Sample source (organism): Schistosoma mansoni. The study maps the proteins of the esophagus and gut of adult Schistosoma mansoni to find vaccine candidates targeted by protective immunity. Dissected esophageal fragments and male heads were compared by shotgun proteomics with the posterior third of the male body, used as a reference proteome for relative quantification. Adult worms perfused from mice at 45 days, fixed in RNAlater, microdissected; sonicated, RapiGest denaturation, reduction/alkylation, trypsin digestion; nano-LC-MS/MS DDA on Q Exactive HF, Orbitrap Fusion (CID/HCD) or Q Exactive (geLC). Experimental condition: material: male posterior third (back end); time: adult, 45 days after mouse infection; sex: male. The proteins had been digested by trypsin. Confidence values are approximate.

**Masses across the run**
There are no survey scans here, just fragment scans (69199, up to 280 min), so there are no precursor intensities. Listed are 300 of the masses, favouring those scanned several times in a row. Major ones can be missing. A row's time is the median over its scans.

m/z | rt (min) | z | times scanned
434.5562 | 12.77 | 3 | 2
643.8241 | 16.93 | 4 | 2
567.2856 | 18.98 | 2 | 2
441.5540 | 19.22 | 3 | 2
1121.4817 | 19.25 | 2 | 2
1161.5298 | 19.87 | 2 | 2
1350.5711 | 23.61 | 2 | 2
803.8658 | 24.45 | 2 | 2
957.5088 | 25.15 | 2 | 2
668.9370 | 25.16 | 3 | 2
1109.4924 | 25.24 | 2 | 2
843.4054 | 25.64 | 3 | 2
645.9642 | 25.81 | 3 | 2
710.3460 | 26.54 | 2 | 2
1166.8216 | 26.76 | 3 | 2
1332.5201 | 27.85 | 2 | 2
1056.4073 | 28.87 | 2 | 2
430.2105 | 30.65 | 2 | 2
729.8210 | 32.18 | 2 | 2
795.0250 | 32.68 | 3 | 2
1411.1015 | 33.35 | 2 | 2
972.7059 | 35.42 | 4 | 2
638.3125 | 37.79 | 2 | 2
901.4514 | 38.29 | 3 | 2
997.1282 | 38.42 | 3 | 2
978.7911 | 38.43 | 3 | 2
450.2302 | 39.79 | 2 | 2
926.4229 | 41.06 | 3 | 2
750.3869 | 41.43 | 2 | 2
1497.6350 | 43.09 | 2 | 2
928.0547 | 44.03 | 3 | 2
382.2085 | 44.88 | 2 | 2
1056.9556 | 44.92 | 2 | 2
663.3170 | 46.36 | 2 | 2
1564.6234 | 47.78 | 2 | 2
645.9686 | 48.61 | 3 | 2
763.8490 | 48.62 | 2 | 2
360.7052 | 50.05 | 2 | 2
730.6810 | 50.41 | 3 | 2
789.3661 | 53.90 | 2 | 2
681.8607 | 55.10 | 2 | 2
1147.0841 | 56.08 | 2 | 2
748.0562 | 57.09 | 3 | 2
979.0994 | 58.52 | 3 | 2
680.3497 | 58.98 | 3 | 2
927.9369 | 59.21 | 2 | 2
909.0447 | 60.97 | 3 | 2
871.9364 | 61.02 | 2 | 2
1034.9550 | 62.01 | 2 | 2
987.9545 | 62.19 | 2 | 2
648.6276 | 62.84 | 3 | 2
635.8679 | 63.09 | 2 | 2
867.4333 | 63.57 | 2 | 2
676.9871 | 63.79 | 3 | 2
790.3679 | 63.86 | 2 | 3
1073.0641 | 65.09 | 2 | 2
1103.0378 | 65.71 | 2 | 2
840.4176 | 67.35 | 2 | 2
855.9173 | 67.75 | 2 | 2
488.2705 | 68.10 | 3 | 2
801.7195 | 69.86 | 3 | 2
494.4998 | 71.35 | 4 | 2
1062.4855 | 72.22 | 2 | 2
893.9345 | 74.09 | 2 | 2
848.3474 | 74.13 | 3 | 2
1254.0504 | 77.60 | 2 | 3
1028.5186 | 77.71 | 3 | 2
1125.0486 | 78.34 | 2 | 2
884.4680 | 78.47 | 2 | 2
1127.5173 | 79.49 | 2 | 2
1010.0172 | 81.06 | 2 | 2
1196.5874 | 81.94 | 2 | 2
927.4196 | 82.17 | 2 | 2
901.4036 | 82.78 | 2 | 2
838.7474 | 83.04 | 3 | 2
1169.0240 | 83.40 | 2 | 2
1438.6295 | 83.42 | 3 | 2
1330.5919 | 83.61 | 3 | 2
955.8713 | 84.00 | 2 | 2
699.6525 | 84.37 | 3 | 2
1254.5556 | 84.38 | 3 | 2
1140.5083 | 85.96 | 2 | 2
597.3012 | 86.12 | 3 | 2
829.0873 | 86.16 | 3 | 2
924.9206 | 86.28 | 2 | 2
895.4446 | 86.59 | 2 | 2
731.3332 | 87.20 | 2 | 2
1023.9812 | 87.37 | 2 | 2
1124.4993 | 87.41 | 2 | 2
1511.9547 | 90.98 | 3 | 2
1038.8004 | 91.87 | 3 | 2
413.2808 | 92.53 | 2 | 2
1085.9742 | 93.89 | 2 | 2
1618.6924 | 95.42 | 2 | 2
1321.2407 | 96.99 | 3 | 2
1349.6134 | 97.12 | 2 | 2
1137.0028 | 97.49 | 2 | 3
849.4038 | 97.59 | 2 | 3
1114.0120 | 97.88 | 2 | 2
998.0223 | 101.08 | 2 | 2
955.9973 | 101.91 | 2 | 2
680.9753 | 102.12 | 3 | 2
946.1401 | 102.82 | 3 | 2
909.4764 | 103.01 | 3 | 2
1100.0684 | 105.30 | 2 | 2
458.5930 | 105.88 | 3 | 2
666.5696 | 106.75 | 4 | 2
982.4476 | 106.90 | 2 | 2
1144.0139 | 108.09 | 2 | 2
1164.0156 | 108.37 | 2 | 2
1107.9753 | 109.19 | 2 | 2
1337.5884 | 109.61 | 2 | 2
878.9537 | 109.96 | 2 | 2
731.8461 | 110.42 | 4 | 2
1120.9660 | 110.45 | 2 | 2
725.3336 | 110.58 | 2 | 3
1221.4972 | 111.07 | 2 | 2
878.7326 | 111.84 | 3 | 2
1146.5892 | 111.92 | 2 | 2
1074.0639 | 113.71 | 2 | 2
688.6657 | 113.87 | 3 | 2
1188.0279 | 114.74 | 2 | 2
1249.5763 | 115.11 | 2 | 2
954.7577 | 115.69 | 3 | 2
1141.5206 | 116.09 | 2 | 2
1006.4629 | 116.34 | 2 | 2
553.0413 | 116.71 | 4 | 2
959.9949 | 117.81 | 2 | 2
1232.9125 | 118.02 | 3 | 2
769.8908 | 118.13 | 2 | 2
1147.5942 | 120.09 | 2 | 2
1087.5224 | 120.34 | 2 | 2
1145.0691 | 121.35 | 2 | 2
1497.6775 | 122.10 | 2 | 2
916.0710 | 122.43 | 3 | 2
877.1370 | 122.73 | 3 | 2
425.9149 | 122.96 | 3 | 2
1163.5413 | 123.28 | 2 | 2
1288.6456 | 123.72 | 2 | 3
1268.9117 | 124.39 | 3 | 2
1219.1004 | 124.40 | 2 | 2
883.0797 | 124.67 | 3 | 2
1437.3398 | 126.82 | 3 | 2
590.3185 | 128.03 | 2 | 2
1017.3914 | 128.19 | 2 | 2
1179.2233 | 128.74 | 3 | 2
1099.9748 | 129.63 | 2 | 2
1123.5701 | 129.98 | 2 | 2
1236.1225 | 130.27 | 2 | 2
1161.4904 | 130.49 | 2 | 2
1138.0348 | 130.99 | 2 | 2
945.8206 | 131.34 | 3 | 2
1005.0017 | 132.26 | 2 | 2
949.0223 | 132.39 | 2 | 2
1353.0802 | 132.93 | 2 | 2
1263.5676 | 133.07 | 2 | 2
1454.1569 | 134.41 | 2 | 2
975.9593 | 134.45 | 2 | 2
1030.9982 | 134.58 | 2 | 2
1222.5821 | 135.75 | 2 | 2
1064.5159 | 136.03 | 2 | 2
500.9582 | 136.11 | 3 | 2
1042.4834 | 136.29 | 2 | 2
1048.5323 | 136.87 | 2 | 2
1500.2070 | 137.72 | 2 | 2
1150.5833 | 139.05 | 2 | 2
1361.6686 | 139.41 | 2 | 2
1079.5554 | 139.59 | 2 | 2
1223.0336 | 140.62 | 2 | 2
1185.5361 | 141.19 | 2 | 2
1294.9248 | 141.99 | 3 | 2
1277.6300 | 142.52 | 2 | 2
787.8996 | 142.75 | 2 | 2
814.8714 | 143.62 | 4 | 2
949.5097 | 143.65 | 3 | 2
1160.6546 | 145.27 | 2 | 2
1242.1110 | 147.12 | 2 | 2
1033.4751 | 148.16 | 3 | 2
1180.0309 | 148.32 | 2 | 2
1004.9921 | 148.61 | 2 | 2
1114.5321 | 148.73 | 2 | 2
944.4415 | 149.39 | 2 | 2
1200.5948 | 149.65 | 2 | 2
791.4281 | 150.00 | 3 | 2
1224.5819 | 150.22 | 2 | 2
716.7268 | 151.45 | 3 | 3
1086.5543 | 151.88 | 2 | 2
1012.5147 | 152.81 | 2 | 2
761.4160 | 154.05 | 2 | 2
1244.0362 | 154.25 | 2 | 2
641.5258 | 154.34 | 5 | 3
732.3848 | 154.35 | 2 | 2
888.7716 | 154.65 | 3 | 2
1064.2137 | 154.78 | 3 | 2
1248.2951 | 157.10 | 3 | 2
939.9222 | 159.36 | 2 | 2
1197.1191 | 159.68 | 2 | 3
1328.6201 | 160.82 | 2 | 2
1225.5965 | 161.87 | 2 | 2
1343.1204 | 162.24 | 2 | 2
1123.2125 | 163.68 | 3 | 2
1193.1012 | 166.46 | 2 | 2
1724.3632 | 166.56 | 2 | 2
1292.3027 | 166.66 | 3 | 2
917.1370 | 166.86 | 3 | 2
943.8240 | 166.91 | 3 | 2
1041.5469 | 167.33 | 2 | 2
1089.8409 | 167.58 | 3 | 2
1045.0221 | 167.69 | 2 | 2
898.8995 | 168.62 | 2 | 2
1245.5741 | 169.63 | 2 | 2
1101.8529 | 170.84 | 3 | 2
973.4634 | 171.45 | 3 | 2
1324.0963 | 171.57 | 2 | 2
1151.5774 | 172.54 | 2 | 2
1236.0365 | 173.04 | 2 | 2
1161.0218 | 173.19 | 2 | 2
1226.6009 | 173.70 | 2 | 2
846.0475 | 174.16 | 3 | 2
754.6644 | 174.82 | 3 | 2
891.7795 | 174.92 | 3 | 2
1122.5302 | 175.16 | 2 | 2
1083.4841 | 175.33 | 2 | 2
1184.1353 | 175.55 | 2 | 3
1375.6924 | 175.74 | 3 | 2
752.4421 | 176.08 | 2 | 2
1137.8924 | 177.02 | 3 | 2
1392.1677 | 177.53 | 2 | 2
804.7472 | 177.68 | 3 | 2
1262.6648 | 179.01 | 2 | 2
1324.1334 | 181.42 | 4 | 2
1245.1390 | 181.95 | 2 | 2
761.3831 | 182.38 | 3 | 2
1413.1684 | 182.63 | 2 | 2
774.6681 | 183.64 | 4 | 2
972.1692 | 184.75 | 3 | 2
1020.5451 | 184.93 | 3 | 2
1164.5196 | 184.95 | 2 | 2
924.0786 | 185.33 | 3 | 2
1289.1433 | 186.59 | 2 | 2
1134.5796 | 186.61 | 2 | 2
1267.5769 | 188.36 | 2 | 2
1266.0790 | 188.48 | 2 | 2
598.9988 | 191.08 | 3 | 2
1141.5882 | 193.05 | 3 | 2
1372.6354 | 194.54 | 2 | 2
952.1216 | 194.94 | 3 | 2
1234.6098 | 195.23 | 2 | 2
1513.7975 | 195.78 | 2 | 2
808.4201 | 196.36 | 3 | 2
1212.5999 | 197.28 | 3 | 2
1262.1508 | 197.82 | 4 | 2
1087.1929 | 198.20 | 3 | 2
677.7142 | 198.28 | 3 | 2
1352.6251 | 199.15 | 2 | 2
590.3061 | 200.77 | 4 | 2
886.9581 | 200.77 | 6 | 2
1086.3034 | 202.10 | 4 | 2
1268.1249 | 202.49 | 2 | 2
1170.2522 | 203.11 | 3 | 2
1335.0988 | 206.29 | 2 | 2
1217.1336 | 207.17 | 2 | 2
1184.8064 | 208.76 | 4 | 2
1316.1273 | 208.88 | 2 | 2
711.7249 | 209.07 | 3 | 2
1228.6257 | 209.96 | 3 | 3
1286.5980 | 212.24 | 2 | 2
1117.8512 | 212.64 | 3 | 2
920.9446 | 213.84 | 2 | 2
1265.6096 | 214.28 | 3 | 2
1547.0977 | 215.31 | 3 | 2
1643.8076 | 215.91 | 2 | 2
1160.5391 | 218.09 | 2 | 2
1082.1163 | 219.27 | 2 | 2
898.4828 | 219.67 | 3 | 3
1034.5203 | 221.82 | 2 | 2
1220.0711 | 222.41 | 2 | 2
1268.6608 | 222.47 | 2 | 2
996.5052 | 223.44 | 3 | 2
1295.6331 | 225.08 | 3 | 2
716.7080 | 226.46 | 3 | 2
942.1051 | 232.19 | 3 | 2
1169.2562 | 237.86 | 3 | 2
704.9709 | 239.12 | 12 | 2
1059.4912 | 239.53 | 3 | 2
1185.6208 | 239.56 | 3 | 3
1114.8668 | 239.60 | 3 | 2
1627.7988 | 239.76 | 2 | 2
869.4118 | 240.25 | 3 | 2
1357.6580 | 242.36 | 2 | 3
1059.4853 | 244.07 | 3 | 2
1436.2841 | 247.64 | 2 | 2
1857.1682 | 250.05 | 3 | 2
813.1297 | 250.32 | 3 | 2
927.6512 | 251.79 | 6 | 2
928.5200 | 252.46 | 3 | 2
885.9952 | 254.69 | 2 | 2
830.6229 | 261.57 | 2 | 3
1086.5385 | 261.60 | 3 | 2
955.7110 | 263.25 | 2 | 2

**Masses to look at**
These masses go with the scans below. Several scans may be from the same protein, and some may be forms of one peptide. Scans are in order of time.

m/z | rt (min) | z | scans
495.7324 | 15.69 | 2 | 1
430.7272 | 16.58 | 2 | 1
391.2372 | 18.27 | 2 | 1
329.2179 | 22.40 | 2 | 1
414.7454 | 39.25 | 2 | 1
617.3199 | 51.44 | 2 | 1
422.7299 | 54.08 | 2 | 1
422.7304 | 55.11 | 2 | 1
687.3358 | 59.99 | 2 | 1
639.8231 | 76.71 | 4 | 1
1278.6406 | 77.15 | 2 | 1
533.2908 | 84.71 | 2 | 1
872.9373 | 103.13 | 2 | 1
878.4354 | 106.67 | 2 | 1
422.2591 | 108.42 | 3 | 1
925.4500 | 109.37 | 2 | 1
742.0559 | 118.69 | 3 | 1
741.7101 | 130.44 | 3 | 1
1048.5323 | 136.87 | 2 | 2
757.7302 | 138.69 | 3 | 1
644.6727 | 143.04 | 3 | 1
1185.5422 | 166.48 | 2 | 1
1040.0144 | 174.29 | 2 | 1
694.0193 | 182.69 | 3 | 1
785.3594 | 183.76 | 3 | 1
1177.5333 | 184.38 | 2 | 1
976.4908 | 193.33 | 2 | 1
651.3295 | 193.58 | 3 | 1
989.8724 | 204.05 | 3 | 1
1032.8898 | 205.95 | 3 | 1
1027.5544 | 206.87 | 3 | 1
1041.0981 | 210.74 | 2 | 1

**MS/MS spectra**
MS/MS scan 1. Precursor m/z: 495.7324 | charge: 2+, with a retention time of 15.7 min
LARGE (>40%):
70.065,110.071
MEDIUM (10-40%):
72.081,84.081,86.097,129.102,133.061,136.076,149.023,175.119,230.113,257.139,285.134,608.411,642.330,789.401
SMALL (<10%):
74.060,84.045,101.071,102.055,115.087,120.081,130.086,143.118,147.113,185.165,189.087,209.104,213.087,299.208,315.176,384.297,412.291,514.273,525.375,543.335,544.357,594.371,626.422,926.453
Ions assigned: 175.119 is y1 +R, 285.134 is b2 +HF, 514.273 is y5-CH4SO, 642.330 is y6-CH4SO, 789.401 is y7-CH4SO, 257.139 is a2, 84.045 is imm Q-NH3, 101.071 is imm Q, 110.071 is imm H, 120.081 is imm F
Leading candidate: HFQQM(+15.99)GAR, probability 90%
Protein: Peptidase_M16 domain-containing protein (A0A5K4FD16)

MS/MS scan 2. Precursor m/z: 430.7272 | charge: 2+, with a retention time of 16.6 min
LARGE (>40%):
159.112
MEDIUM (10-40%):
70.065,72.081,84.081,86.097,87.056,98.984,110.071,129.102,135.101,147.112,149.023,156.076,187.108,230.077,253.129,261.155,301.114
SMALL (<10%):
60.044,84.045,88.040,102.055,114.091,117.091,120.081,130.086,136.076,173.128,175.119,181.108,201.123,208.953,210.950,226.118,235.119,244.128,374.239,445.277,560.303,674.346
Ions assigned: 147.112 is y1 +K, 261.155 is y2 +N, 374.239 is y3 +L, 445.277 is y4 +A, 560.303 is y5 +D, 674.346 is y6 +N, 187.108 is b2 +SV, 129.102 is y1-H2O, 130.086 is y1-NH3, 244.128 is y2-NH3, 60.044 is a1, 159.112 is a2, 230.077 is int. ND, 301.114 is int. NDA, 72.081 is imm V, 84.081 is imm K-NH3, 86.097 is imm L/I, 87.056 is imm N, 88.040 is imm D
Leading candidate: SVNDALNK, probability 99%
Protein: Peptidase_M16 domain-containing protein (A0A5K4FD16)

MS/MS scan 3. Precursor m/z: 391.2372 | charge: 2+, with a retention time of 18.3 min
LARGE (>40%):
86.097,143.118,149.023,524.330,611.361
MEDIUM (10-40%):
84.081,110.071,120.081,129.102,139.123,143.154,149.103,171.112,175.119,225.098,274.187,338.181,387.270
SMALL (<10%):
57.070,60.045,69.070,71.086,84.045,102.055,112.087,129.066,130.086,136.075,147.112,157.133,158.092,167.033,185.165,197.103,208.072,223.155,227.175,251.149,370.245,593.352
Ions assigned: 175.119 is y1 +R, 274.187 is y2 +V, 387.270 is y3 +L, 524.330 is y4 +H, 611.361 is y5 +S, 171.112 is b2 +GI, 158.092 is y1-NH3, 370.245 is y3-NH3, 593.352 is y5-H2O, 143.118 is a2, 197.103 is int. SH-CO, 223.155 is int. HL-CO, 225.098 is int. SH, 251.149 is int. HL, 338.181 is int. ISH, 60.045 is imm S, 86.097 is imm L/I, 110.071 is imm H, 112.087 is imm R-NH3
Leading candidate: GISHLVR, probability 99%
Protein: Peptidase_M16 domain-containing protein (A0A5K4FD16)

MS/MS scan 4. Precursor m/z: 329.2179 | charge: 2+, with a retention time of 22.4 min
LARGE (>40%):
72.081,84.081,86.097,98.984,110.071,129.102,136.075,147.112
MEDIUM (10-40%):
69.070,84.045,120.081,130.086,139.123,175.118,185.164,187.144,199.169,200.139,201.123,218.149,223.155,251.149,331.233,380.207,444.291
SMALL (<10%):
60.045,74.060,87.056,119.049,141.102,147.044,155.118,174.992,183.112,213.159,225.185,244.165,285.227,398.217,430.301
Ions assigned: 147.112 is y1 +K, 213.159 is b2 +VL, 129.102 is y1-H2O, 130.086 is y1-NH3, 185.164 is a2, 72.081 is imm V, 84.081 is imm K-NH3, 86.097 is imm L/I
Leading candidate: VLGAGIK, probability 85%; else other, probability 15%
Protein: Filamin-related (A0A5K4F659)

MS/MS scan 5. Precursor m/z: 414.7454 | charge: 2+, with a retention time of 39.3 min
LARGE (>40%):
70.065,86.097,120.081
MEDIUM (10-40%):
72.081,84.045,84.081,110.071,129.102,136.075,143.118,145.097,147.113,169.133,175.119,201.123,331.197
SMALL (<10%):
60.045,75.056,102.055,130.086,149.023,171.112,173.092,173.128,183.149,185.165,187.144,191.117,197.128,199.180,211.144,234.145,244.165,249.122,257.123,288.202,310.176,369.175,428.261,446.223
Ions assigned: 147.113 is y1 +K, 234.145 is y2 +S, 331.197 is y3 +P, 446.223 is y4 +D, 171.112 is b2 +GI, 129.102 is y1-H2O, 130.086 is y1-NH3, 143.118 is a2, 60.045 is imm S, 70.065 is imm P, 72.081 is imm V, 84.081 is imm K-NH3, 86.097 is imm L/I
Leading candidate: GILVDPSK, probability 99%
Protein: Filamin-related (A0A5K4F659)

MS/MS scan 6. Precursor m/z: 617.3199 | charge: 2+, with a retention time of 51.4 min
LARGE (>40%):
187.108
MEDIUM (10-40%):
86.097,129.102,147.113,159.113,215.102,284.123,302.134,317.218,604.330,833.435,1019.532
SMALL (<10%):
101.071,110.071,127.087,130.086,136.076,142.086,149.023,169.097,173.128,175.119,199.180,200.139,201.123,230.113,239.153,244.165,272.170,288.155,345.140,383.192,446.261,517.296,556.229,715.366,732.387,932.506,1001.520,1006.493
Ions assigned: 147.113 is y1 +K, 317.218 is y3 +GI, 446.261 is y4 +E, 517.296 is y5 +A, 604.330 is y6 +S, 732.387 is y7 +Q, 833.435 is y8 +T, 932.506 is y9 +V, 1019.532 is y10 +S, 215.102 is b2 +DV, 302.134 is b3 +S, 129.102 is y1-H2O, 130.086 is y1-NH3, 715.366 is y7-NH3, 1001.520 is y10-H2O, 284.123 is b3-H2O, 383.192 is b4-H2O, 187.108 is a2, 173.128 is int. VT-CO, 201.123 is int. VT, 230.113 is int. TQ, 288.155 is int. SVT, 345.140 is int. SAEG, 86.097 is imm L/I, 101.071 is imm Q
Leading candidate: DVSVTQSAEGIK, probability 99%
Protein: Peptidase_M16 domain-containing protein (A0A5K4FD16)

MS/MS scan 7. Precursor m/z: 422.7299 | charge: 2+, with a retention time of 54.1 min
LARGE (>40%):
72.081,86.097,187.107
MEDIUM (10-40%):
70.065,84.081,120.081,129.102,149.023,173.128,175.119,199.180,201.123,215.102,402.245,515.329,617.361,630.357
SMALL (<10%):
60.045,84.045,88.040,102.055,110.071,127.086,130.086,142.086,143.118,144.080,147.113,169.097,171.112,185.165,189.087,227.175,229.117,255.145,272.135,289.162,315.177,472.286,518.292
Ions assigned: 175.119 is y1 +R, 289.162 is y2 +N, 402.245 is y3 +L, 515.329 is y4 +I, 630.357 is y5 +D, 215.102 is b2 +DV, 272.135 is y2-NH3, 88.040 is a1, 187.107 is a2, 199.180 is int. IL-CO, 201.123 is int. DI-CO, 227.175 is int. IL, 229.117 is int. DI, 72.081 is imm V, 86.097 is imm L/I
Leading candidate: DVDILNR, probability 99%
Protein: Peptidase_M16 domain-containing protein (A0A5K4FD16)

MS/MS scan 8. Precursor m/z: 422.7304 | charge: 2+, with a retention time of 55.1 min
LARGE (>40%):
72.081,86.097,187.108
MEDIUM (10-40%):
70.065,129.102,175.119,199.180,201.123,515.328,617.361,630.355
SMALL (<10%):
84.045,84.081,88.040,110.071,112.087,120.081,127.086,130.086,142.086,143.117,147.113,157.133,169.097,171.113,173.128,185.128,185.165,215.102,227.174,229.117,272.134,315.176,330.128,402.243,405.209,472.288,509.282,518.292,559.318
Same precursor as scan 7. Recurring here: scan 7's b2, y1, y3, y4 and y5.
Ions assigned: 175.119 is y1 +R, 402.243 is y3 +LN, 515.328 is y4 +I, 630.355 is y5 +D, 215.102 is b2 +DV, 330.128 is b3 +D, 272.134 is y2-NH3, 88.040 is a1, 187.108 is a2, 199.180 is int. IL-CO, 201.123 is int. DI-CO, 227.174 is int. IL, 229.117 is int. DI, 72.081 is imm V, 86.097 is imm L/I, 112.087 is imm R-NH3
Leading candidate: DVDILNR, probability 95%
Protein: Peptidase_M16 domain-containing protein (A0A5K4FD16)

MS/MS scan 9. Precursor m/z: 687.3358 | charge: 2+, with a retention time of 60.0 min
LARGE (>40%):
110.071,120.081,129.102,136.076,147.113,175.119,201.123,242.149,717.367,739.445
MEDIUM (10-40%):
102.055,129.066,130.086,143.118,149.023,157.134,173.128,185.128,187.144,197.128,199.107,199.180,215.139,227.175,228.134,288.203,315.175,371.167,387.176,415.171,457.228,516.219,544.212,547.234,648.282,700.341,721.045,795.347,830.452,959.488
Ions assigned: 175.119 is y1 +R, 717.367 is y6, 830.452 is y7 +I, 959.488 is y8 +E, 415.171 is b4, 544.212 is b5 +E, 700.341 is y6-NH3, 387.176 is a4, 516.219 is a5, 102.055 is imm E, 110.071 is imm H, 120.081 is imm F, 136.076 is imm Y
Leading candidate: YGGHEIPNSPFR, probability 90%
Protein: Filamin-related (A0A5K4F659)

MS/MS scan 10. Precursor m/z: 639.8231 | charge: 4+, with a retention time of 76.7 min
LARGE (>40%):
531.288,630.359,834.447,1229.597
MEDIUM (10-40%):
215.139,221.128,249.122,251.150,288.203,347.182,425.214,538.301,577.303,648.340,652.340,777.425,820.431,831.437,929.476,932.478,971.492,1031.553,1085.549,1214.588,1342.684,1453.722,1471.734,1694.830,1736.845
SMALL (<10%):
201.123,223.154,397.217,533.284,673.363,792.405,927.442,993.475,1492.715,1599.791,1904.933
Ions assigned: 288.203 is y2 +IR, 531.288 is y5 +GGE, 630.359 is y6 +V, 777.425 is y7 +F, 834.447 is y8 +G, 1229.597 is y13, 1342.684 is y14 +I, 1599.791 is y16 +QE, 1736.845 is y17 +H, 1904.933 is y19 +PA, 425.214 is b4, 538.301 is b5 +L, 652.340 is b6 +N, 820.431 is b8 +PA, 1085.549 is b10 +HQ, 1214.588 is b11 +E, 1471.734 is b14 +IGS, 1453.722 is b14-H2O, 397.217 is a4, 201.123 is int. SI, 223.154 is int. IH-CO, 251.150 is int. IH
Leading candidate: SSIHLNPAHQEIGSGGHGFVGGEIR, probability 99%
Protein: Peptidase_M16 domain-containing protein (A0A5K4FD16)

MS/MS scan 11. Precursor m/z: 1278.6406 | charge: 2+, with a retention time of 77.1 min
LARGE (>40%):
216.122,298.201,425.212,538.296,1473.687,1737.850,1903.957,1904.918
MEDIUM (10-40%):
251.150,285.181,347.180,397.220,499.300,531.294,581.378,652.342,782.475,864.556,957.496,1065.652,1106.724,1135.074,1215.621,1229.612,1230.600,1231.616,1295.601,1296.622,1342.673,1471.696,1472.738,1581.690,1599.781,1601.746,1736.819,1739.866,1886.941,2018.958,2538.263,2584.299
Same neutral mass as scan 10, at another charge and at about the same time. The peaks in common include scan 10's b5, b6, y5, y13, y14, y16, y17 and y19.
Ions assigned: 531.294 is y5, 1229.612 is y13, 1342.673 is y14 +I, 1599.781 is y16 +QE, 1736.819 is y17 +H, 1904.918 is y19 +PA, 2018.958 is y20 +N, 1135.074 is y22++ +HL, 425.212 is b4, 538.296 is b5 +L, 652.342 is b6 +N, 957.496 is b9 +PAH, 1886.941 is y19-H2O, 397.220 is a4
Leading candidate: SSIHLNPAHQEIGSGGHGFVGGEIR, probability 90%
Protein: Peptidase_M16 domain-containing protein (A0A5K4FD16)

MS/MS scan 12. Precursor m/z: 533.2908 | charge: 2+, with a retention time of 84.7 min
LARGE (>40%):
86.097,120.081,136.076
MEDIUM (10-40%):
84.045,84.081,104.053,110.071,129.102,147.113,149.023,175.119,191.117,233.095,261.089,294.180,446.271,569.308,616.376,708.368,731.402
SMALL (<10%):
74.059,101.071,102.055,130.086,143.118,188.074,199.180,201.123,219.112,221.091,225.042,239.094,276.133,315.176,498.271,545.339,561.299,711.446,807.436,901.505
Ions assigned: no assignments
Leading candidate: unknown

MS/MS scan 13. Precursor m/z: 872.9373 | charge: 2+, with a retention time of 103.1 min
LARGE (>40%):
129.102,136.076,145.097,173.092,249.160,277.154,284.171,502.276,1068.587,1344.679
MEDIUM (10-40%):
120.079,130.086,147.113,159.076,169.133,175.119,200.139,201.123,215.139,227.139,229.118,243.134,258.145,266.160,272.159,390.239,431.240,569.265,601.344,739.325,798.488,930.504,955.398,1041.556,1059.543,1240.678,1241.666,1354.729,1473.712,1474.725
Ions assigned: 147.113 is y1 +K, 284.171 is y2 +H, 431.240 is y3 +F, 502.276 is y4 +A, 601.344 is y5 +V, 930.504 is y8 +TEV, 1059.543 is y9 +E, 1344.679 is y12 +GDI, 1473.712 is y13 +E, 173.092 is b2 +TA, 272.159 is b3 +V, 129.102 is y1-H2O, 130.086 is y1-NH3, 266.160 is y2-H2O, 145.097 is a2, 201.123 is int. VE-CO, 215.139 is int. IE-CO, 229.118 is int. VE, 243.134 is int. IE, 120.079 is imm F, 1474.725 is y13 isotope
Leading candidate: TAVEGDIETEVVAFHK, probability 99%
Protein: Peptidase_M16 domain-containing protein (A0A5K4FD16)

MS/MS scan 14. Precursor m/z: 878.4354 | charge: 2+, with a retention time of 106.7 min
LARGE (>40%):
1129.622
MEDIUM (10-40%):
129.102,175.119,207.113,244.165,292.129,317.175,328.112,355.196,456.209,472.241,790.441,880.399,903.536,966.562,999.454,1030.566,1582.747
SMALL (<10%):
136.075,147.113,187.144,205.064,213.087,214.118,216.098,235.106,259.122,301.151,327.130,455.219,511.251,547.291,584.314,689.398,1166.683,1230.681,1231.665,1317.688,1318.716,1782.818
Ions assigned: 175.119 is y1 +R, 689.398 is y6, 790.441 is y7 +T, 903.536 is y8 +L, 1129.622 is y10 +PE, 1230.681 is y11 +T, 1317.688 is y12 +S, 235.106 is b2 +SF, 292.129 is b3 +G, 207.113 is a2, 301.151 is int. SVN
Leading candidate: SFGM(+15.99)STPELTSVNLTR, probability 99%
Protein: Peptidase_M16 domain-containing protein (A0A5K4FD16)

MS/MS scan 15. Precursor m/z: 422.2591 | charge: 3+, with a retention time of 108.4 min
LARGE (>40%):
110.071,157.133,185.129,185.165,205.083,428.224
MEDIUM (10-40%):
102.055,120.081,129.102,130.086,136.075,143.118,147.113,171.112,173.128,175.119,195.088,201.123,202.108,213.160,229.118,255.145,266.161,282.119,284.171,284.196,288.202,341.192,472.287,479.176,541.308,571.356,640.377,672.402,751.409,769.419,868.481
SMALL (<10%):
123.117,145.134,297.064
Ions assigned: 147.113 is y1 +K, 284.171 is y2 +H, 341.192 is y3 +G, 428.224 is y4 +S, 541.308 is y5 +L, 640.377 is y6 +V, 769.419 is y7 +E, 868.481 is y8 +V, 213.160 is b2 +LV, 284.196 is b3 +A, 129.102 is y1-H2O, 130.086 is y1-NH3, 266.161 is y2-H2O, 751.409 is y7-H2O, 185.165 is a2, 143.118 is int. VA-CO, 157.133 is int. AL-CO, 171.112 is int. VA, 173.128 is int. LS-CO, 185.129 is int. AL, 195.088 is int. GH, 201.123 is int. LS, 229.118 is int. VE, 282.119 is int. SGH, 102.055 is imm E, 110.071 is imm H
Leading candidate: LVALVEVLSGHK, probability 99%
Protein: Filamin-related (A0A5K4F659)

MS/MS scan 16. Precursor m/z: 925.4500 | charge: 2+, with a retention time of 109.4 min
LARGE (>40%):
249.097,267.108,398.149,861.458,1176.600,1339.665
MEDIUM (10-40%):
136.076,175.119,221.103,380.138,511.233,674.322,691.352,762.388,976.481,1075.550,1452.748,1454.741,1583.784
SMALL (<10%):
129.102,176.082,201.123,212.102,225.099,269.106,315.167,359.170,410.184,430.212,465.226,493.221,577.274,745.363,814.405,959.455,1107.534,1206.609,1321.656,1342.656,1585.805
Ions assigned: 175.119 is y1 +R, 691.352 is y6, 762.388 is y7 +A, 861.458 is y8 +V, 976.481 is y9 +D, 1075.550 is y10 +V, 1176.600 is y11 +T, 1339.665 is y12 +Y, 1452.748 is y13 +I, 1583.784 is y14 +M, 267.108 is b2 +EH, 398.149 is b3 +M, 511.233 is b4 +I, 577.274 is y5-NH3, 674.322 is y6-NH3, 745.363 is y7-NH3, 959.455 is y9-NH3, 1321.656 is y12-H2O, 249.097 is b2-H2O, 380.138 is b3-H2O, 493.221 is b4-H2O, 201.123 is int. TV, 212.102 is int. PN, 269.106 is int. HM, 359.170 is int. PNF, 430.212 is int. APNF, 136.076 is imm Y
Leading candidate: EHMIYTVDVAPNFASR, probability 99%
Protein: Peptidase_M16 domain-containing protein (A0A5K4FD16)

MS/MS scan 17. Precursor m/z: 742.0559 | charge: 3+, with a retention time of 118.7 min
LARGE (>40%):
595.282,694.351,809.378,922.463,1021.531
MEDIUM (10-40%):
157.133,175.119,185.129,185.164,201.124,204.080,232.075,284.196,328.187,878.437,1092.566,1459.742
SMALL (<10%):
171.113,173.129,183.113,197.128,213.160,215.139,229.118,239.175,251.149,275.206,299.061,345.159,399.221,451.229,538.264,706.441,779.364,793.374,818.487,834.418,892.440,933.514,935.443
Ions assigned: 275.206 is y2 +KK, 818.487 is y7, 933.514 is y8 +D, 1459.742 is y13, 232.075 is b2 +C(+57.02)A, 345.159 is b3 +L, 204.080 is a2
Leading candidate: C(+57.02)ALGIIHPNSDIDGMEILKK, probability 90%
Protein: Peptidase_M16 domain-containing protein (A0A5K4FD16)

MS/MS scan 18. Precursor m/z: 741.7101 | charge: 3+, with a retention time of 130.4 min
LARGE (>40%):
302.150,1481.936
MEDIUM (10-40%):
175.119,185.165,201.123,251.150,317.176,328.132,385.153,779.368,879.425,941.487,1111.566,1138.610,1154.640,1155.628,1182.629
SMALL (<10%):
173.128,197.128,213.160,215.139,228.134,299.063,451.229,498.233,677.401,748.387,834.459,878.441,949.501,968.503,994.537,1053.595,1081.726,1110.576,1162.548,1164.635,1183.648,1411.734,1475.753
Ions assigned: 834.459 is y7, 949.501 is y8 +D, 1475.753 is y13, 328.132 is b3 +C(+39.99)AL, 385.153 is b4 +G, 498.233 is b5 +I, 748.387 is b7 +IH, 1411.734 is y13-CH4SO
Leading candidate: C(+39.99)ALGIIHPNSDIDGM(+15.99)EILKK, probability 40%; else other, probability 60%
Protein: Peptidase_M16 domain-containing protein (A0A5K4FD16), if the peptide is right

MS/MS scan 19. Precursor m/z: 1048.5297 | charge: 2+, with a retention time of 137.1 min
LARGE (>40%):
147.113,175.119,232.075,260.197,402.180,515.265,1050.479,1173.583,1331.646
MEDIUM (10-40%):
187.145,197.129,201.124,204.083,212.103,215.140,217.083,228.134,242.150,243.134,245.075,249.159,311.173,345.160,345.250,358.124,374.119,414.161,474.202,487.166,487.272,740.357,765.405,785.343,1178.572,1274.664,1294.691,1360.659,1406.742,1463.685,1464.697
Against scan 17, the neutral mass is about 128.10 Da lighter. Recurring here: that scan's b2 and b3. Moved by the same mass: that scan's y13 to 1331.646 (y12 here).
Ions assigned: 147.113 is y1 +K, 260.197 is y2 +L, 1331.646 is y12, 232.075 is b2 +C(+57.02)A, 345.160 is b3 +L, 402.180 is b4 +G, 515.265 is b5 +I, 765.405 is b7 +IH, 1178.572 is b11, 1463.685 is b14 +IDG, 204.083 is a2, 487.272 is a5, 242.150 is int. ALG, 414.161 is int. PNSD, 1464.697 is b14 isotope
Leading candidate: C(+57.02)ALGIIHPNSDIDGMEILK, probability 99%
Protein: Peptidase_M16 domain-containing protein (A0A5K4FD16)

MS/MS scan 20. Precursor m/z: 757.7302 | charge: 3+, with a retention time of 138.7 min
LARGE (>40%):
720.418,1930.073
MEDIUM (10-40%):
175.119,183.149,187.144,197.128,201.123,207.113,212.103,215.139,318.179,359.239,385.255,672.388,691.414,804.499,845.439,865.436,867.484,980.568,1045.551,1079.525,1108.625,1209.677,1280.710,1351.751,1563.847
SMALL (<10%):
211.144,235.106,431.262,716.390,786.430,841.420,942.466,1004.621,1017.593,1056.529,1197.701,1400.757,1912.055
Ions assigned: no assignments
Leading candidate: no confident match
Some peaks fit a peptide that may have been co-isolated: LTQPLRPPNPLTVEEIDALR, charge 3, m/z 758.09; its peaks: 175.119 is y1, 215.139 is b2, 359.239 is y3, 716.390 is y6, 845.439 is y7, 1045.551 is y9, 1563.847 is y14, 1930.073 is y17

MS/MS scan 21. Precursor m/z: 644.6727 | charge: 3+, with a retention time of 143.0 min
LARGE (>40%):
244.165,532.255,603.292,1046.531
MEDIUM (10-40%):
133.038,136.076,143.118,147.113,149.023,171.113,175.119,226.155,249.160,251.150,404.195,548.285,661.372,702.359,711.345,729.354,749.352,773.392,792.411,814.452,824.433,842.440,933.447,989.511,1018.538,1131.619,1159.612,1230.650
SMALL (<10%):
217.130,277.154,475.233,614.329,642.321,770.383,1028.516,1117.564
Ions assigned: 147.113 is y1 +K, 244.165 is y2 +P, 404.195 is y3 +C(+57.02), 475.233 is y4 +A, 532.255 is y5 +G, 603.292 is y6 +A, 702.359 is y7 +V, 773.392 is y8 +A, 277.154 is b2 +LY, 642.321 is b5 +IDH, 729.354 is b6 +S, 842.440 is b7 +L, 989.511 is b8 +F, 1046.531 is b9 +G, 1159.612 is b10 +I, 1230.650 is b11 +A, 226.155 is y2-H2O, 711.345 is b6-H2O, 824.433 is b7-H2O, 1028.516 is b9-H2O, 249.160 is a2, 614.329 is a5, 1018.538 is a9, 1131.619 is a10, 143.118 is int. GI-CO, 171.113 is int. GI, 136.076 is imm Y
Leading candidate: LYIDHSLFGIAVAGAC(+57.02)PK, probability 99%
Protein: Peptidase_M16 domain-containing protein (A0A5K4FD16)

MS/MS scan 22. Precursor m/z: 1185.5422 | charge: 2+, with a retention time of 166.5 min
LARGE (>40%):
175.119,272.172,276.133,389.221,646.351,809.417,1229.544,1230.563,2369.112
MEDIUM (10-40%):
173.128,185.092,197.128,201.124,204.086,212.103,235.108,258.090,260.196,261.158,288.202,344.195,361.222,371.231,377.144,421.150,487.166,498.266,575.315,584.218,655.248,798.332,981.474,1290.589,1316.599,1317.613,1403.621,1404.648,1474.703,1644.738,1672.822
Ions assigned: 260.196 is y2 +LK, 575.315 is y4 +WE, 646.351 is y5 +A, 809.417 is y6 +Y, 1229.544 is y9 +PC(+57.02)Y, 1316.599 is y10 +S, 1403.621 is y11 +S, 276.133 is b3 +AGF, 389.221 is b4 +L, 371.231 is y3-H2O, 1644.738 is y14-CH4SO, 361.222 is a4, 421.150 is int. PC(+57.02)Y, 487.166 is int. C(+57.02)YY, 584.218 is int. PC(+57.02)YY, 655.248 is int. PC(+57.02)YYA, 1317.613 is y10 isotope
Leading candidate: AGFLLC(+57.02)SM(+15.99)ASSPC(+57.02)YYAWELK, probability 90%
Protein: Peptidase_M16 domain-containing protein (A0A5K4FD16)

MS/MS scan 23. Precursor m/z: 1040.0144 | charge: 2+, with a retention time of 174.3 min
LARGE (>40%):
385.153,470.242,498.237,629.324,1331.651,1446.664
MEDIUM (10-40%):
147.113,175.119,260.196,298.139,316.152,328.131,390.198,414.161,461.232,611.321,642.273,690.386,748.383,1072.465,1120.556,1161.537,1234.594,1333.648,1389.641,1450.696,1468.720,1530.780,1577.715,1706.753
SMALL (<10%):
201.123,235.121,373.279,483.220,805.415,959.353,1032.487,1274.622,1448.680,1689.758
Compared with scan 19, the neutral mass is about 17.03 Da lighter. Shared peaks include that scan's y1, y2 and y12. Moved by the same mass: that scan's b3 to 328.131, b4 to 385.153, b5 to 498.237, b7 to 748.383, b11 to 1161.537.
Ions assigned: 147.113 is y1 +K, 260.196 is y2 +L, 373.279 is y3 +I, 690.386 is y6 +GME, 805.415 is y7 +D, 1120.556 is y10 +SDI, 1234.594 is y11 +N, 1331.651 is y12 +P, 1468.720 is y13 +H, 328.131 is b3 +C(+39.99)AL, 385.153 is b4 +G, 498.237 is b5 +I, 611.321 is b6 +I, 748.383 is b7 +H, 1161.537 is b11, 1274.622 is b12 +I, 1389.641 is b13 +D, 1446.664 is b14 +G, 1577.715 is b15 +M, 1706.753 is b16 +E, 1450.696 is y13-H2O, 470.242 is a5, 235.121 is int. HP, 298.139 is int. SDI-H2O, 316.152 is int. SDI, 414.161 is int. PNSD, 642.273 is int. PNSDID
Leading candidate: C(+39.99)ALGIIHPNSDIDGMEILK, probability 70%; else other, probability 30%
Protein: Peptidase_M16 domain-containing protein (A0A5K4FD16), if the peptide is right

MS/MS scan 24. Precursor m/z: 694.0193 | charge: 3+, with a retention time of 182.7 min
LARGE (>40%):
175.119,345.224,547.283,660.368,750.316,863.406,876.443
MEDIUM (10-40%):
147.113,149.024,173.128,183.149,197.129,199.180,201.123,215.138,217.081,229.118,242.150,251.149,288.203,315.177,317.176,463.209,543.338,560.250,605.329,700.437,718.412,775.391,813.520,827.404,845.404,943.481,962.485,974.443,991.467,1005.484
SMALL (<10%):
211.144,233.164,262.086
Ions assigned: 175.119 is y1 +R, 288.203 is y2 +L, 345.224 is y3 +G, 547.283 is y5 +SD, 660.368 is y6 +L, 775.391 is y7 +D, 876.443 is y8 +T, 1005.484 is y9 +E, 605.329 is b5, 718.412 is b6 +I, 962.485 is b8 +ED
Leading candidate: KTDFLIEDLETDLSDGLR, probability 99%
Protein: Filamin-related (A0A5K4F659)

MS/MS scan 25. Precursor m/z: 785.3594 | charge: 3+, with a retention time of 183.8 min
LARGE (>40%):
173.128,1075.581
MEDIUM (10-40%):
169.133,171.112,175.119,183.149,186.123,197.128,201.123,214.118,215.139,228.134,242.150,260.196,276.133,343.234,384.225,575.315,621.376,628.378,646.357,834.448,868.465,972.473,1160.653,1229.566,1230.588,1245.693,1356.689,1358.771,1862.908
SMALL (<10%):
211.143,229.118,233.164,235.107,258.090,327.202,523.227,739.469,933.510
Relative to scan 22, the neutral mass is about 16.01 Da lighter. Recurring here: scan 22's b3, y2, y4, y5 and y9.
Ions assigned: 260.196 is y2 +LK, 575.315 is y4 +WE, 646.357 is y5 +A, 972.473 is y7 +YY, 1229.566 is y9 +PC(+57.02), 276.133 is b3 +AGF
Leading candidate: AGFLLC(+57.02)SMASSPC(+57.02)YYAWELK, probability 90%
Protein: Peptidase_M16 domain-containing protein (A0A5K4FD16)

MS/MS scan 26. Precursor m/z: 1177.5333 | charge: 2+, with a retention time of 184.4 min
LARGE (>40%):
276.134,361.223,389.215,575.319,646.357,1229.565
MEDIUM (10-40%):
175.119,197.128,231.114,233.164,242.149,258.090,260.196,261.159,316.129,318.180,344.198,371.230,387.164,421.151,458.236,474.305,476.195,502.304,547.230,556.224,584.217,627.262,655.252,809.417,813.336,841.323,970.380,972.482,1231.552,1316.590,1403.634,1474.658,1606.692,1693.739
Same neutral mass as scan 25, in a different charge state. Recurring here: that scan's b3, y2, y4, y5, y7 and y9.
Ions assigned: 260.196 is y2 +LK, 575.319 is y4 +WE, 646.357 is y5 +A, 809.417 is y6 +Y, 972.482 is y7 +Y, 1229.565 is y9 +PC(+57.02), 1316.590 is y10 +S, 1403.634 is y11 +S, 1474.658 is y12 +A, 276.134 is b3 +AGF, 389.215 is b4 +L, 502.304 is b5 +L, 371.230 is y3-H2O, 361.223 is a4, 474.305 is a5, 233.164 is int. FL-CO, 258.090 is int. PC(+57.02), 261.159 is int. FL, 316.129 is int. WE, 318.180 is int. GFL, 387.164 is int. AWE, 421.151 is int. PC(+57.02)Y, 584.217 is int. PC(+57.02)YY, 655.252 is int. PC(+57.02)YYA
Leading candidate: AGFLLC(+57.02)SMASSPC(+57.02)YYAWELK, probability 99%
Protein: Peptidase_M16 domain-containing protein (A0A5K4FD16)

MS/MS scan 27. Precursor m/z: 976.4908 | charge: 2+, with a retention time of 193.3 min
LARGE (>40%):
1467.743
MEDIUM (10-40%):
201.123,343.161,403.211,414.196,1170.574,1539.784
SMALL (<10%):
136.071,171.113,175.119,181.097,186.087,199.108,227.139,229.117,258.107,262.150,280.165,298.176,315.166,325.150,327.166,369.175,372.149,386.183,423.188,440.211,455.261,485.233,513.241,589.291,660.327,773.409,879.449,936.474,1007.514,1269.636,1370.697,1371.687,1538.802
Ions assigned: 175.119 is y1 +R, 403.211 is y3 +PM, 589.291 is y4 +W, 660.327 is y5 +A, 773.409 is y6 +L, 936.474 is y7 +Y, 1007.514 is y8 +A, 1170.574 is y9 +Y, 1269.636 is y10 +V, 1370.697 is y11 +T, 1467.743 is y12 +P, 229.117 is b2 +DL, 343.161 is b3 +N, 414.196 is b4 +A, 485.233 is b5 +A, 386.183 is y3-NH3, 325.150 is b3-H2O, 201.123 is a2, 315.166 is a3, 171.113 is int. PT-CO, 181.097 is int. PT-H2O, 186.087 is int. NA, 199.108 is int. PT, 280.165 is int. PTV-H2O, 298.176 is int. PTV
Leading candidate: DLNAAPTVYAYLAWPMR, probability 99%
Protein: Peptidase_M16 domain-containing protein (A0A5K4FD16)

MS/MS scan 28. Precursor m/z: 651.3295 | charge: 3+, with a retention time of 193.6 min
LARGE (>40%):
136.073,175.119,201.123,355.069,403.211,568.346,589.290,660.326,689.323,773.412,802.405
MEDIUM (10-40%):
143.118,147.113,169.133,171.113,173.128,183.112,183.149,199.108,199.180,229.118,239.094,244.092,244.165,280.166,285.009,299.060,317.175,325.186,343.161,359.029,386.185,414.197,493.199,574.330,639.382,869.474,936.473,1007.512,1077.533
The same neutral mass as scan 27, in a different charge state and at about the same time. The peaks in common include scan 27's b4, y1, y3, y4, y5, y6, y7 and y8.
Ions assigned: 175.119 is y1 +R, 403.211 is y3 +PM, 589.290 is y4 +W, 660.326 is y5 +A, 773.412 is y6 +L, 936.473 is y7 +Y, 1007.512 is y8 +A, 229.118 is b2 +DL, 343.161 is b3 +N, 414.197 is b4 +A, 386.185 is y3-NH3, 201.123 is a2, 171.113 is int. PT-CO, 199.108 is int. PT, 136.073 is imm Y
Leading candidate: DLNAAPTVYAYLAWPMR, probability 99%
Protein: Peptidase_M16 domain-containing protein (A0A5K4FD16)

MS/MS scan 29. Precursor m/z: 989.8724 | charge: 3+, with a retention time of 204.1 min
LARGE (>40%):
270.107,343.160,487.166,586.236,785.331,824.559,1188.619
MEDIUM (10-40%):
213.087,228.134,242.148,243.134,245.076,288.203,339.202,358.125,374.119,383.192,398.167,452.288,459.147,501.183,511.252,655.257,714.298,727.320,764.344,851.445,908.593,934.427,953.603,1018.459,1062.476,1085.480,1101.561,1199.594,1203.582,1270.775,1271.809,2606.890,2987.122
Ions assigned: 824.559 is y7, 953.603 is y8 +E, 1270.775 is y11 +GFI, 727.320 is b6, 1085.480 is b10-H2O
Leading candidate: TVM(+15.99)NHQAAFSLVGPDLGFIEPLQLLLK, probability 60%; else other, probability 40%
Protein: Peptidase_M16 domain-containing protein (A0A5K4FD16), if the peptide is right

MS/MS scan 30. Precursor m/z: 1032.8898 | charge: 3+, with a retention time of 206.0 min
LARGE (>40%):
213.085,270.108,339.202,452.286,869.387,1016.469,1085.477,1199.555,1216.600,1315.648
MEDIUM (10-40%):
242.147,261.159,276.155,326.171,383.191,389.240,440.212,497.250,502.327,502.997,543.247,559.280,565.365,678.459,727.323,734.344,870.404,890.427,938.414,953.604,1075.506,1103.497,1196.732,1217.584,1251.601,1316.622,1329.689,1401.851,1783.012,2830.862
Ions assigned: 276.155 is y2 +KE, 389.240 is y3 +L, 502.327 is y4 +L, 953.604 is y8, 727.323 is b6, 869.387 is b8 +AA, 1016.469 is b9 +F, 1103.497 is b10 +S, 1216.600 is b11 +L, 1315.648 is b12 +V, 1085.477 is b10-H2O, 543.247 is b10-H2O++, 1199.555 is b11-NH3, 1075.506 is a10, 261.159 is int. FI, 270.108 is int. GPD, 326.171 is int. PDL, 339.202 is int. PLQ, 383.191 is int. GPDL, 452.286 is int. PLQL, 678.459 is int. PLQLLL
Leading candidate: TVM(+15.99)NHQAAFSLVGPDLGFIEPLQLLLKE, probability 90%
Protein: Peptidase_M16 domain-containing protein (A0A5K4FD16)

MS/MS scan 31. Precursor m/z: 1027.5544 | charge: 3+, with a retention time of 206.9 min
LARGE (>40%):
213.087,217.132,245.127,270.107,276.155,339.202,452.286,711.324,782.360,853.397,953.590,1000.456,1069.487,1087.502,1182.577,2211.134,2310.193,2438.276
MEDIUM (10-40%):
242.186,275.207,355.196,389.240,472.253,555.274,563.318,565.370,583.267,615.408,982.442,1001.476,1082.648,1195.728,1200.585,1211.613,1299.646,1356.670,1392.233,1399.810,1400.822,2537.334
Against scan 30, this peptide measures about 16.01 Da lighter. The peaks in common include scan 30's y2, y3 and y8. Moved by the same mass: scan 30's b6 to 711.324, b8 to 853.397, b9 to 1000.456, b10 to 1087.502, b11 to 1200.585.
Ions assigned: 276.155 is y2 +KE, 389.240 is y3 +L, 615.408 is y5 +LL, 953.590 is y8 +PLQ, 1082.648 is y9 +E, 1195.728 is y10 +I, 1399.810 is y12 +GF, 583.267 is b5, 711.324 is b6 +Q, 782.360 is b7 +A, 853.397 is b8 +A, 1000.456 is b9 +F, 1087.502 is b10 +S, 1200.585 is b11 +L, 1299.646 is b12 +V, 1356.670 is b13 +G, 982.442 is b9-H2O, 1069.487 is b10-H2O, 1182.577 is b11-H2O, 555.274 is a5, 213.087 is int. PD, 242.186 is int. LK, 270.107 is int. GPD, 339.202 is int. PLQ, 452.286 is int. PLQL, 565.370 is int. PLQLL, 1400.822 is y12 isotope
Leading candidate: TVMNHQAAFSLVGPDLGFIEPLQLLLKE, probability 99%
Protein: Peptidase_M16 domain-containing protein (A0A5K4FD16)

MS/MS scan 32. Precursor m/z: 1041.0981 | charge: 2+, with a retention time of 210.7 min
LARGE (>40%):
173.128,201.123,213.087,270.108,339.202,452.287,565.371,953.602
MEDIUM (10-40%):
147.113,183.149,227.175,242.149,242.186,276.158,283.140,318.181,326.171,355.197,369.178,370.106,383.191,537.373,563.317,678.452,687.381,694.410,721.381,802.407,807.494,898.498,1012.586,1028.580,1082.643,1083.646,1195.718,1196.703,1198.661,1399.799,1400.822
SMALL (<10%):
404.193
Compared with scan 31, this peptide measures about 999.46 Da lighter. Recurring here: scan 31's y2, y8, y9, y10 and y12. Shifted by that mass: that scan's b11 to 201.123 (b2 here).
Ions assigned: 276.158 is y2 +KE, 953.602 is y8, 1082.643 is y9 +E, 1195.718 is y10 +I, 1399.799 is y12 +GF, 201.123 is b2 +SL, 339.202 is b4-H2O, 721.381 is b8-H2O, 173.128 is a2, 270.108 is int. GPD, 318.181 is int. LGF, 326.171 is int. PDL, 369.178 is int. VGPD, 383.191 is int. GPDL, 452.287 is int. PLQL, 565.371 is int. PLQLL, 678.452 is int. PLQLLL, 1083.646 is y9 isotope
Leading candidate: SLVGPDLGFIEPLQLLLKE, probability 90%
Protein: Peptidase_M16 domain-containing protein (A0A5K4FD16)

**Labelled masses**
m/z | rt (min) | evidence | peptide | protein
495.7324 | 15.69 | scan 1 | HFQQM(+15.99)GAR | Peptidase_M16 domain-containing protein (A0A5K4FD16)
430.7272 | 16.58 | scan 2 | SVNDALNK | Peptidase_M16 domain-containing protein (A0A5K4FD16)
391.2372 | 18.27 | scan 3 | GISHLVR | Peptidase_M16 domain-containing protein (A0A5K4FD16)
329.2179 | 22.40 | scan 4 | VLGAGIK | Filamin-related (A0A5K4F659)
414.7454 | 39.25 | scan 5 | GILVDPSK | Filamin-related (A0A5K4F659)
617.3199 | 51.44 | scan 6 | DVSVTQSAEGIK | Peptidase_M16 domain-containing protein (A0A5K4FD16)
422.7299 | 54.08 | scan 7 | DVDILNR | Peptidase_M16 domain-containing protein (A0A5K4FD16)
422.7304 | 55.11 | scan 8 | DVDILNR | Peptidase_M16 domain-containing protein (A0A5K4FD16)
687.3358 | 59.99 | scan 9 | YGGHEIPNSPFR | Filamin-related (A0A5K4F659)
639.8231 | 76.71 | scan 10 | SSIHLNPAHQEIGSGGHGFVGGEIR | Peptidase_M16 domain-containing protein (A0A5K4FD16)
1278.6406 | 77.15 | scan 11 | SSIHLNPAHQEIGSGGHGFVGGEIR | Peptidase_M16 domain-containing protein (A0A5K4FD16)
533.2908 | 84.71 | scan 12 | unlabelled | -
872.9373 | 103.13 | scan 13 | TAVEGDIETEVVAFHK | Peptidase_M16 domain-containing protein (A0A5K4FD16)
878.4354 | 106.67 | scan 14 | SFGM(+15.99)STPELTSVNLTR | Peptidase_M16 domain-containing protein (A0A5K4FD16)
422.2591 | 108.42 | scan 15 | LVALVEVLSGHK | Filamin-related (A0A5K4F659)
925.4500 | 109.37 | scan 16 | EHMIYTVDVAPNFASR | Peptidase_M16 domain-containing protein (A0A5K4FD16)
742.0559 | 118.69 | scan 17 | C(+57.02)ALGIIHPNSDIDGMEILKK | Peptidase_M16 domain-containing protein (A0A5K4FD16)
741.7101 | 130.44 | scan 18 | C(+39.99)ALGIIHPNSDIDGM(+15.99)EILKK (only a guess) | Peptidase_M16 domain-containing protein (A0A5K4FD16), if the peptide is right
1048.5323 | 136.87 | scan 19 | C(+57.02)ALGIIHPNSDIDGMEILK | Peptidase_M16 domain-containing protein (A0A5K4FD16)
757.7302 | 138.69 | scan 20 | unlabelled | -
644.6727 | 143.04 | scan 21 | LYIDHSLFGIAVAGAC(+57.02)PK | Peptidase_M16 domain-containing protein (A0A5K4FD16)
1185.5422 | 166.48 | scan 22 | AGFLLC(+57.02)SM(+15.99)ASSPC(+57.02)YYAWELK | Peptidase_M16 domain-containing protein (A0A5K4FD16)
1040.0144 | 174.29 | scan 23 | C(+39.99)ALGIIHPNSDIDGMEILK (uncertain) | Peptidase_M16 domain-containing protein (A0A5K4FD16), if the peptide is right
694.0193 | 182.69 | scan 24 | KTDFLIEDLETDLSDGLR | Filamin-related (A0A5K4F659)
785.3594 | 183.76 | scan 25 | AGFLLC(+57.02)SMASSPC(+57.02)YYAWELK | Peptidase_M16 domain-containing protein (A0A5K4FD16)
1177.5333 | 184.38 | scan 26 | AGFLLC(+57.02)SMASSPC(+57.02)YYAWELK | Peptidase_M16 domain-containing protein (A0A5K4FD16)
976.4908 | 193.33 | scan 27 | DLNAAPTVYAYLAWPMR | Peptidase_M16 domain-containing protein (A0A5K4FD16)
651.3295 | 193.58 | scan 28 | DLNAAPTVYAYLAWPMR | Peptidase_M16 domain-containing protein (A0A5K4FD16)
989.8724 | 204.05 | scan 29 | TVM(+15.99)NHQAAFSLVGPDLGFIEPLQLLLK (uncertain) | Peptidase_M16 domain-containing protein (A0A5K4FD16), if the peptide is right
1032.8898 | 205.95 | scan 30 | TVM(+15.99)NHQAAFSLVGPDLGFIEPLQLLLKE | Peptidase_M16 domain-containing protein (A0A5K4FD16)
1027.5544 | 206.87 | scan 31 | TVMNHQAAFSLVGPDLGFIEPLQLLLKE | Peptidase_M16 domain-containing protein (A0A5K4FD16)
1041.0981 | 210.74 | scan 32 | SLVGPDLGFIEPLQLLLKE | Peptidase_M16 domain-containing protein (A0A5K4FD16)

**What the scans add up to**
- Scans 1, 2, 3, 6, 7, 8, 10, 11, 13, 14, 16, 17, 19, 21, 22, 25, 26, 27, 28, 30, 31 and 32: 16 peptides of Peptidase_M16 domain-containing protein (A0A5K4FD16). These scans cover residues 31-42, 75-81, 83-106, 114-149, 159-165, 222-241, 244-268, 270-286, 320-353 and 430-465 of its 465 residues. Scans 18, 23 and 29 may belong here too.
- Scans 4, 5, 9, 15 and 24: 5 peptides of Filamin-related (A0A5K4F659). These scans cover residues 52-81, 358-369, 374-381 and 1587-1593 of its 2723 residues.